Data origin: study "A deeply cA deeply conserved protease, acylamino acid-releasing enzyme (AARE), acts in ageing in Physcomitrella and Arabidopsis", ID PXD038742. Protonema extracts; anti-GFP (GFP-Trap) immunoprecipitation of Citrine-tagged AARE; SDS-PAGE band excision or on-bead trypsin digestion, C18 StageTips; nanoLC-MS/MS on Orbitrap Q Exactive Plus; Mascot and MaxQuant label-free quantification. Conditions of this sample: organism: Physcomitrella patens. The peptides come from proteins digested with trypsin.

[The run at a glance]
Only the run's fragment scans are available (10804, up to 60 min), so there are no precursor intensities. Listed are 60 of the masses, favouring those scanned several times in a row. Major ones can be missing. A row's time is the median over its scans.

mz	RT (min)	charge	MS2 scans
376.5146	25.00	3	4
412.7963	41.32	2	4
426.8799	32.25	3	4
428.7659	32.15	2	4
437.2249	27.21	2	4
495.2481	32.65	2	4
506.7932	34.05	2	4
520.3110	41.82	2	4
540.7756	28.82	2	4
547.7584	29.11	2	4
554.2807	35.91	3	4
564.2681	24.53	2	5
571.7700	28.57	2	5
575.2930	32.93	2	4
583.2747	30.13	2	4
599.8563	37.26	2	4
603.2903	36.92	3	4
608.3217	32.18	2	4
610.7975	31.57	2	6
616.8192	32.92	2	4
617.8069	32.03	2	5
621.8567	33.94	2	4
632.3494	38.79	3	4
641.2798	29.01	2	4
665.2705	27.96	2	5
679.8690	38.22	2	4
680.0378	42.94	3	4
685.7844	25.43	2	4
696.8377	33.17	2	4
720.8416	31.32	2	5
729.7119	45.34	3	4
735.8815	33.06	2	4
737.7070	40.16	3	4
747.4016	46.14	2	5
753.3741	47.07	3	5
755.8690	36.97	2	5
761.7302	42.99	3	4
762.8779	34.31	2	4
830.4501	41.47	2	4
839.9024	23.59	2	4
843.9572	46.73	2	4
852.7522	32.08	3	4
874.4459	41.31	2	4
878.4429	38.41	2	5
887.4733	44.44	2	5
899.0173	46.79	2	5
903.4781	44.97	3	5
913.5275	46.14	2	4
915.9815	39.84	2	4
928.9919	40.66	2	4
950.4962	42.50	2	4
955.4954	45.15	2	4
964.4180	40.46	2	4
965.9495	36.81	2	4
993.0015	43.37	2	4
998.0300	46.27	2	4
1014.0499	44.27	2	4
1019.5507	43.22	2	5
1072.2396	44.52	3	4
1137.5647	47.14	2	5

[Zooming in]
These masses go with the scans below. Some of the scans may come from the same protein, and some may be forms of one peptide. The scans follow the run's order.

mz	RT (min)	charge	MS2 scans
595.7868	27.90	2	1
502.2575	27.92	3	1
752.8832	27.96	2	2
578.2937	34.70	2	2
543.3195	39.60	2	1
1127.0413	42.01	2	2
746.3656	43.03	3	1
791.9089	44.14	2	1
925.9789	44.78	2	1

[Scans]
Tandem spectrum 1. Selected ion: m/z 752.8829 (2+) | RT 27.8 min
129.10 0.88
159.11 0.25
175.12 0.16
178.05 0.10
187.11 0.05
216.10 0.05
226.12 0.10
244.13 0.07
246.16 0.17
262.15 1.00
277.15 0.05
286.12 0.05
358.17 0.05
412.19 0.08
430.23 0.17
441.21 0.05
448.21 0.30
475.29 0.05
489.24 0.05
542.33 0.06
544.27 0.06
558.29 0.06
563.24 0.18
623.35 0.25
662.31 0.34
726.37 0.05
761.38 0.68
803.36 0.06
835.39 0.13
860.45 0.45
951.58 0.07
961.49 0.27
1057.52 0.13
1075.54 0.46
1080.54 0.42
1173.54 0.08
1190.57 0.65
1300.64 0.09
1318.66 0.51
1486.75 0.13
Possible sequences:
* SVKDNTVVVDADSR (firm)
From: Pectate lyase superfamily protein domain-containing protein (LOC112286379, A0A2K1K3Y9, Physcomitrium patens)
Annotation: 262.15 y(2)+, 761.38 y(7)+, 1190.57 y(11)+, 1318.66 y(12)+, 1075.54 y(10)+, 860.45 y(8)+, 662.31 y(6)+, 448.21 y(4)+, 961.49 y(9)+, 159.11 a(2)+, 563.24 y(5)+, 430.23 b(4)+, 175.12 y(1)+, 1300.64 y(12)-H2O+, 1173.54 y(11)-NH3+, 244.13 KD internal, 544.27 b(5)+, 726.37 b(7)-H2O+, 216.10 NT internal, 187.11 b(2)+, 358.17 KDN internal

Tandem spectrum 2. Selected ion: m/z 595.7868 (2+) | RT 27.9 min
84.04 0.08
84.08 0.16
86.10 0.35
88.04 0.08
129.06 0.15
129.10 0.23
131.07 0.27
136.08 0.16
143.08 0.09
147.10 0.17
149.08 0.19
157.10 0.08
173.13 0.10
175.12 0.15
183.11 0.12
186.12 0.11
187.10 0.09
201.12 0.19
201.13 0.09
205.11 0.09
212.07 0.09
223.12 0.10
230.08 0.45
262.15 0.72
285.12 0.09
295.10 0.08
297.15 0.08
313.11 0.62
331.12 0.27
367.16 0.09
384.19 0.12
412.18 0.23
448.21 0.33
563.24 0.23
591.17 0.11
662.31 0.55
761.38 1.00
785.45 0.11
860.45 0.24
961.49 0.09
Relative to scan 1, this peptide measures about 314.19 Da lighter. Shared peaks include that scan's y(1)+, y(2)+, y(4)+, y(5)+, y(6)+, y(7)+, y(8)+ and y(9)+. Moved by the same mass: scan 1's b(5)+ to 230.08 (b(2)+ here).
Possible sequences:
* DNTVVVDADSR (firm)
From: Pectate lyase superfamily protein domain-containing protein (LOC112286379, A0A2K1K3Y9, Physcomitrium patens)
Annotation: 761.38 y(7)+, 262.15 y(2)+, 313.11 b(3)-H2O+, 662.31 y(6)+, 230.08 b(2)+, 448.21 y(4)+, 331.12 b(3)+, 860.45 y(8)+, 412.18 b(4)-H2O+, 563.24 y(5)+, 201.12 TV internal, 175.12 y(1)+, 183.11 TV-H2O internal, 173.13 TV-CO internal, 961.49 y(9)+, 212.07 b(2)-H2O+, 88.04 a(1)+

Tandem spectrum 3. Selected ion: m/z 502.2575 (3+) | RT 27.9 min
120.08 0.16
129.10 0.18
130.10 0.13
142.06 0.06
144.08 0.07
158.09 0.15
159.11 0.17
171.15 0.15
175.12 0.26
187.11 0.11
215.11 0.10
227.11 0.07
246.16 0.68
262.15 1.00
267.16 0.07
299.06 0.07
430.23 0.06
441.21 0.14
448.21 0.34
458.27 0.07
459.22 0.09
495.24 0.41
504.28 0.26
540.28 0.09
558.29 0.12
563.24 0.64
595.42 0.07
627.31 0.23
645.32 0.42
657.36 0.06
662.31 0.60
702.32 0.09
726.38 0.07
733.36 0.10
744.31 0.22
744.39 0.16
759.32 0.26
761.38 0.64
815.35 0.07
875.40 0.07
The same neutral mass as scan 1, at another charge and at about the same time. Recurring here: scan 1's b(2)+, b(4)+, y(1)+, y(2)+, y(4)+, y(5)+, y(6)+ and y(7)+.
Possible sequences:
* SVKDNTVVVDADSR (firm)
From: Pectate lyase superfamily protein domain-containing protein (LOC112286379, A0A2K1K3Y9, Physcomitrium patens)
Annotation: 262.15 y(2)+, 761.38 y(7)+, 563.24 y(5)+, 662.31 y(6)+, 645.32 b(6)+, 448.21 y(4)+, 175.12 y(1)+, 627.31 b(6)-H2O+, 159.11 a(2)+, 744.39 b(7)+, 158.09 y(1)-NH3+, 187.11 b(2)+, 459.22 KDNT internal, 726.38 b(7)-H2O+, 430.23 b(4)+

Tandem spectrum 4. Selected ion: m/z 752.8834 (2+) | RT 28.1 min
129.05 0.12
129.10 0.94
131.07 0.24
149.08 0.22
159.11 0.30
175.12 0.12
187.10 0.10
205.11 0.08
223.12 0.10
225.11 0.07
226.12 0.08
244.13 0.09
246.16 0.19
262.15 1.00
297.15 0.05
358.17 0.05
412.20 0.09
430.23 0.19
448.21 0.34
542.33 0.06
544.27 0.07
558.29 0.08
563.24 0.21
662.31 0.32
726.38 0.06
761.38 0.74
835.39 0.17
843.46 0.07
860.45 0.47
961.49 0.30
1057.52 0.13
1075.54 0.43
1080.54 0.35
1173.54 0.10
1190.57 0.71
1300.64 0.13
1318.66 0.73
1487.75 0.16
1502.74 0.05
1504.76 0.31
The same precursor as scan 1 and at about the same time. Shared peaks include scan 1's y(5)+, y(6)+, y(7)+, y(8)+, y(9)+, y(10)+, y(11)+ and y(12)+.
Possible sequences:
* SVKDNTVVVDADSR (firm)
From: Pectate lyase superfamily protein domain-containing protein (LOC112286379, A0A2K1K3Y9, Physcomitrium patens)
Annotation: 262.15 y(2)+, 761.38 y(7)+, 1318.66 y(12)+, 1190.57 y(11)+, 860.45 y(8)+, 1075.54 y(10)+, 448.21 y(4)+, 662.31 y(6)+, 1504.76 p+, 961.49 y(9)+, 159.11 a(2)+, 563.24 y(5)+, 430.23 b(4)+, 1300.64 y(12)-H2O+, 1057.52 y(10)-H2O+, 175.12 y(1)+, 1173.54 y(11)-NH3+, 244.13 KD internal, 544.27 b(5)+, 843.46 b(8)+, 726.38 b(7)-H2O+, 358.17 KDN internal

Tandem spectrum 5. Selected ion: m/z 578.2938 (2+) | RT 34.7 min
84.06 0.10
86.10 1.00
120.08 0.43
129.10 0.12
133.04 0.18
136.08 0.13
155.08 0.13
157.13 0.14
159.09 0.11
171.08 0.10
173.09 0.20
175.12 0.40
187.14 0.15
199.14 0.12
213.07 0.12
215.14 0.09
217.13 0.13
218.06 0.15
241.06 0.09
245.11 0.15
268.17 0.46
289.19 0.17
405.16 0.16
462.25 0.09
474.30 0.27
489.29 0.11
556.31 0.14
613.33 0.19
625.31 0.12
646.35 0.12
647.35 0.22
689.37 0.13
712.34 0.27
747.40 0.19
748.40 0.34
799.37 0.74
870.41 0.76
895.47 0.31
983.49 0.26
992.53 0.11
Possible sequences:
* ATLASSYTWR (firm)
From: Pectate lyase superfamily protein domain-containing protein (LOC112286379, A0A2K1K3Y9, Physcomitrium patens)
Annotation: 86.10 immonium L/I, 870.41 y(7)+, 799.37 y(6)+, 268.17 b(3)-H2O+, 175.12 y(1)+, 712.34 y(5)+, 983.49 y(8)+, 173.09 b(2)+, 187.14 TL-CO internal, 155.08 b(2)-H2O+, 136.08 immonium Y, 625.31 y(4)+, 215.14 TL internal, 462.25 y(3)+

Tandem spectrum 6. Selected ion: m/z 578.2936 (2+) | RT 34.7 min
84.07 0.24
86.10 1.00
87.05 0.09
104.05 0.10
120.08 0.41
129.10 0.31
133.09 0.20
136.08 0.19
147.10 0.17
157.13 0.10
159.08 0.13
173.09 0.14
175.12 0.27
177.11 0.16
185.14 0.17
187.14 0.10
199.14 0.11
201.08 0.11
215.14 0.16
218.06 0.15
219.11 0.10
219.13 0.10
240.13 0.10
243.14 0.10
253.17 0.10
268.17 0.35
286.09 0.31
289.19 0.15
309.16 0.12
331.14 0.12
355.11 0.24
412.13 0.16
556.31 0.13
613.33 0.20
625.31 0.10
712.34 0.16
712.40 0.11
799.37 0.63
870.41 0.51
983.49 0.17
Same precursor as scan 5 and at about the same time. Shared peaks include that scan's b(2)+, y(1)+, y(4)+, y(5)+, y(6)+, y(7)+ and y(8)+.
Possible sequences:
* ATLASSYTWR (firm)
From: Pectate lyase superfamily protein domain-containing protein (LOC112286379, A0A2K1K3Y9, Physcomitrium patens)
Annotation: 86.10 immonium L/I, 799.37 y(6)+, 870.41 y(7)+, 268.17 b(3)-H2O+, 175.12 y(1)+, 136.08 immonium Y, 983.49 y(8)+, 215.14 TL internal, 712.34 y(5)+, 173.09 b(2)+, 625.31 y(4)+, 187.14 TL-CO internal
Probably mixed in: GC[Carbamidomethyl]LLVGPPGTGK (2+), giving 218.06 b(2)+, 331.14 b(3)+, 556.31 y(6)+, 613.33 y(7)+, 712.40 y(8)+

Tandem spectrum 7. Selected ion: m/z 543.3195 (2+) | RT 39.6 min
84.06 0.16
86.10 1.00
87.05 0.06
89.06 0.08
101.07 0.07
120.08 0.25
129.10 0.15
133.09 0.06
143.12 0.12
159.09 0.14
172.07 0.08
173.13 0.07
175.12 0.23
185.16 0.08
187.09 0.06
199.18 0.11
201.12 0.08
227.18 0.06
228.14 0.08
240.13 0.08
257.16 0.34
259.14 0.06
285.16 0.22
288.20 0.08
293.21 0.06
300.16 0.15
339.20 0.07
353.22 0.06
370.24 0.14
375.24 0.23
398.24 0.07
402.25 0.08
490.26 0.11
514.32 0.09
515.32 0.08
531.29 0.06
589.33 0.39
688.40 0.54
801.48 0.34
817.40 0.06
Possible sequences:
* GGGLLVVDSIR (firm)
From: Pectate lyase superfamily protein domain-containing protein (LOC112286379, A0A2K1K3Y9, Physcomitrium patens)
Annotation: 86.10 immonium L/I, 688.40 y(6)+, 589.33 y(5)+, 801.48 y(7)+, 257.16 a(4)+, 375.24 y(3)+, 175.12 y(1)+, 285.16 b(4)+, 370.24 a(5)+, 490.26 y(4)+, 199.18 LL-CO internal, 201.12 SI internal, 228.14 GGL internal, 172.07 b(3)+, 288.20 y(2)+, 398.24 b(5)+, 173.13 SI-CO internal, 227.18 LL internal

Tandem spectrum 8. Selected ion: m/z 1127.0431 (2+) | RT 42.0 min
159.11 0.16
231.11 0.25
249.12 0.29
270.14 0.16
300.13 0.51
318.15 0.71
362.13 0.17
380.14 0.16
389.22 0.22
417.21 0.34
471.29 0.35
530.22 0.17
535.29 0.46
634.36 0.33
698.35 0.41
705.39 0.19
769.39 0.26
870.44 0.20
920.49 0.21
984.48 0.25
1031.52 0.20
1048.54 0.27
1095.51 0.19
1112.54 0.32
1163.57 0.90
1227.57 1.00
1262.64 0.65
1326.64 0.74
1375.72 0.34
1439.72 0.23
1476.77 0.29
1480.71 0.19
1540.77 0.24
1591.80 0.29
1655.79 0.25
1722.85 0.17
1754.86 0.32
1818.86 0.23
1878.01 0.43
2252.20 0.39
Possible sequences:
* FTSVYDTLVDQNTAYGM[Oxidation]ALK (firm)
From: Pectate lyase superfamily protein domain-containing protein (LOC112286379, A0A2K1K3Y9, Physcomitrium patens)
Annotation: 1227.57 y(11)+, 1163.57 y(11)-CH4SO+, 1326.64 y(12)+, 318.15 b(3)-H2O+, 1262.64 y(12)-CH4SO+, 535.29 y(5)+, 698.35 y(6)+, 471.29 y(5)-CH4SO+, 417.21 b(4)-H2O+, 1375.72 y(13)-CH4SO+, 634.36 y(6)-CH4SO+, 1754.86 y(16)-CH4SO+, 1112.54 y(10)+, 1476.77 y(14)-CH4SO+, 1591.80 y(15)-CH4SO+, 249.12 b(2)+, 1048.54 y(10)-CH4SO+, 769.39 y(7)+, 231.11 b(2)-H2O+, 984.48 y(9)+, 1655.79 y(15)+, 1540.77 y(14)+, 1439.72 y(13)+, 1818.86 y(16)+, 920.49 y(9)-CH4SO+, 870.44 y(8)+, 705.39 y(7)-CH4SO+, 1095.51 y(10)-NH3+, 362.13 YDT-H2O internal, 380.14 YDT internal

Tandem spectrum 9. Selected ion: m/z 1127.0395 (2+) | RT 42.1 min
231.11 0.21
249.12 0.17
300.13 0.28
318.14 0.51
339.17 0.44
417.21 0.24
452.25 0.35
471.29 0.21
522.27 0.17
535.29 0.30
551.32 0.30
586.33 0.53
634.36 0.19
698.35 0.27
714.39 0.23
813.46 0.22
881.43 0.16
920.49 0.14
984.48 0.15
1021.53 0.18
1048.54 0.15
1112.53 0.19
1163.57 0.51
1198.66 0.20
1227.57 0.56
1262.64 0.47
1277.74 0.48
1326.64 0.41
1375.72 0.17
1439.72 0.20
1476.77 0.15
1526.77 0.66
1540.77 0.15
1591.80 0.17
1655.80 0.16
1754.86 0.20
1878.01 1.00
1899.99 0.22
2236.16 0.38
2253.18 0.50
The same precursor as scan 8 and at about the same time. Shared peaks include that scan's y(5)+, y(6)+, y(9)+, y(11)+, y(12)+, y(13)+, y(14)+ and y(15)+.
Possible sequences:
* FTSVYDTLVDQNTAYGM[Oxidation]ALK (firm)
From: Pectate lyase superfamily protein domain-containing protein (LOC112286379, A0A2K1K3Y9, Physcomitrium patens)
Annotation: 1227.57 y(11)+, 1163.57 y(11)-CH4SO+, 318.14 b(3)-H2O+, 1262.64 y(12)-CH4SO+, 1326.64 y(12)+, 535.29 y(5)+, 698.35 y(6)+, 417.21 b(4)-H2O+, 471.29 y(5)-CH4SO+, 231.11 b(2)-H2O+, 1754.86 y(16)-CH4SO+, 1439.72 y(13)+, 634.36 y(6)-CH4SO+, 1591.80 y(15)-CH4SO+, 249.12 b(2)+, 1375.72 y(13)-CH4SO+, 1655.80 y(15)+, 1540.77 y(14)+, 1048.54 y(10)-CH4SO+, 1476.77 y(14)-CH4SO+, 984.48 y(9)+, 920.49 y(9)-CH4SO+

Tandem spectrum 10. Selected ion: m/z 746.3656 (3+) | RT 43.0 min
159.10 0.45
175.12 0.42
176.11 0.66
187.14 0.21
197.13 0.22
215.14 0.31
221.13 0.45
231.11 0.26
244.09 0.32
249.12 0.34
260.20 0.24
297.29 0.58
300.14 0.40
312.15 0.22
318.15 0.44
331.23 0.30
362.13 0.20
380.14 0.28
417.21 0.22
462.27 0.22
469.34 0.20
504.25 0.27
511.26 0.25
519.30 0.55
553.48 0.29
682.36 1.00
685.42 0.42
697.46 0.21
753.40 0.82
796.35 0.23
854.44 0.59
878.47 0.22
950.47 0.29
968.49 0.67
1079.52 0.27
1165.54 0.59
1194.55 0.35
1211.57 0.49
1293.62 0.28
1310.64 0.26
Relative to scan 9, the neutral mass is about 15.99 Da lighter. The peaks in common include scan 9's b(2)+. Moved by the same mass: scan 9's y(5)+ to 519.30, y(6)+ to 682.36, y(9)+ to 968.49, y(11)+ to 1211.57, y(12)+ to 1310.64.
Possible sequences:
* FTSVYDTLVDQNTAYGMALK (firm)
From: Pectate lyase superfamily protein domain-containing protein (LOC112286379, A0A2K1K3Y9, Physcomitrium patens)
Annotation: 682.36 y(6)+, 753.40 y(7)+, 968.49 y(9)+, 854.44 y(8)+, 519.30 y(5)+, 1211.57 y(11)+, 221.13 a(2)+, 318.15 b(3)-H2O+, 1194.55 y(11)-NH3+, 249.12 b(2)+, 244.09 DQ internal, 215.14 TL internal, 331.23 y(3)+, 950.47 y(9)-H2O+, 1293.62 y(12)-NH3+, 380.14 YDT internal, 1079.52 y(10)-NH3+, 231.11 b(2)-H2O+, 1310.64 y(12)+, 260.20 y(2)+, 796.35 b(7)-H2O+, 417.21 b(4)-H2O+, 197.13 TL-H2O internal, 462.27 y(4)+, 187.14 TL-CO internal, 362.13 YDT-H2O internal

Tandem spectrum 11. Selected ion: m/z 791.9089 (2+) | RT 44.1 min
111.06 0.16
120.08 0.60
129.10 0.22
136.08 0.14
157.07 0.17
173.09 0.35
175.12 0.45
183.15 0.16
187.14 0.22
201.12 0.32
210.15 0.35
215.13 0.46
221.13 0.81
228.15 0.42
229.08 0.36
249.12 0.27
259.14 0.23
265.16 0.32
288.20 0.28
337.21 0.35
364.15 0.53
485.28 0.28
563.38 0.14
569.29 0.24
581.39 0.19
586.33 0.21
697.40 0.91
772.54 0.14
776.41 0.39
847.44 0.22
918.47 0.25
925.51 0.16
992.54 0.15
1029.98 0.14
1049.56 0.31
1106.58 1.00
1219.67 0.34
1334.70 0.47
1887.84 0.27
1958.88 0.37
Possible sequences:
* TFDLGGGELLYELR (firm)
From: Uncharacterized protein (LOC112295357, A0A2K1IZW7, Physcomitrium patens)
Annotation: 1106.58 y(10)+, 221.13 a(2)+, 120.08 immonium F, 364.15 b(3)+, 1334.70 y(12)+, 175.12 y(1)+, 1219.67 y(11)+, 1049.56 y(9)+, 288.20 y(2)+, 249.12 b(2)+, 992.54 y(8)+, 136.08 immonium Y

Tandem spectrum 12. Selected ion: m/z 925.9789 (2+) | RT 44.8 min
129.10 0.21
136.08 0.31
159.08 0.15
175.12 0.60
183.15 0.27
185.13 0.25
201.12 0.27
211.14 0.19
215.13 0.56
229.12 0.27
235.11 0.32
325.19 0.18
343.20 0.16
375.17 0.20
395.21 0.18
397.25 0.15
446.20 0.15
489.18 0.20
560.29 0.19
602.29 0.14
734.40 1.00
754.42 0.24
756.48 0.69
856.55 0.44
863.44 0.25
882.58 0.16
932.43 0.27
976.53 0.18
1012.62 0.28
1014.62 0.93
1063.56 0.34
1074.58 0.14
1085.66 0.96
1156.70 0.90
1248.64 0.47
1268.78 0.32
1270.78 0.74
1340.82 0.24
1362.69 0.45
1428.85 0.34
Possible sequences:
* IDLFNGQSLEPWYLR (firm)
From: TCHQD class glutathione S-transferase (LOC112294325, A0A2K1L0V8, Physcomitrium patens)
Annotation: 734.40 y(5)+, 175.12 y(1)+, 1248.64 y(10)+, 1362.69 y(11)+, 1063.56 y(8)+, 136.08 immonium Y, 201.12 a(2)+, 229.12 b(2)+, 863.44 y(6)+, 560.29 PWYL internal, 976.53 y(7)+

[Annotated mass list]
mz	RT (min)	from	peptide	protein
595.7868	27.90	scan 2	DNTVVVDADSR	Pectate lyase superfamily protein domain-containing protein (A0A2K1K3Y9)
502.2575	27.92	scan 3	SVKDNTVVVDADSR	Pectate lyase superfamily protein domain-containing protein (A0A2K1K3Y9)
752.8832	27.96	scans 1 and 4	SVKDNTVVVDADSR	Pectate lyase superfamily protein domain-containing protein (A0A2K1K3Y9)
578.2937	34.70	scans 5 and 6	ATLASSYTWR	Pectate lyase superfamily protein domain-containing protein (A0A2K1K3Y9)
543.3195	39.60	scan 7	GGGLLVVDSIR	Pectate lyase superfamily protein domain-containing protein (A0A2K1K3Y9)
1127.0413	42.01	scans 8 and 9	FTSVYDTLVDQNTAYGM[Oxidation]ALK	Pectate lyase superfamily protein domain-containing protein (A0A2K1K3Y9)
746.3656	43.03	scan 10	FTSVYDTLVDQNTAYGMALK	Pectate lyase superfamily protein domain-containing protein (A0A2K1K3Y9)
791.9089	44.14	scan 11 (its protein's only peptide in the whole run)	TFDLGGGELLYELR	Uncharacterized protein (A0A2K1IZW7) (rests on one peptide)
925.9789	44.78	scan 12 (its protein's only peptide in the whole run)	IDLFNGQSLEPWYLR	TCHQD class glutathione S-transferase (A0A2K1L0V8) (rests on one peptide)

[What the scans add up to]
- Scans 1, 2, 3, 4, 5, 6, 7, 8, 9 and 10: 5 peptides of Pectate lyase superfamily protein domain-containing protein (LOC112286379, A0A2K1K3Y9, Physcomitrium patens). These scans cover residues 234-244, 425-444, 450-459 and 493-506 of its 544 residues.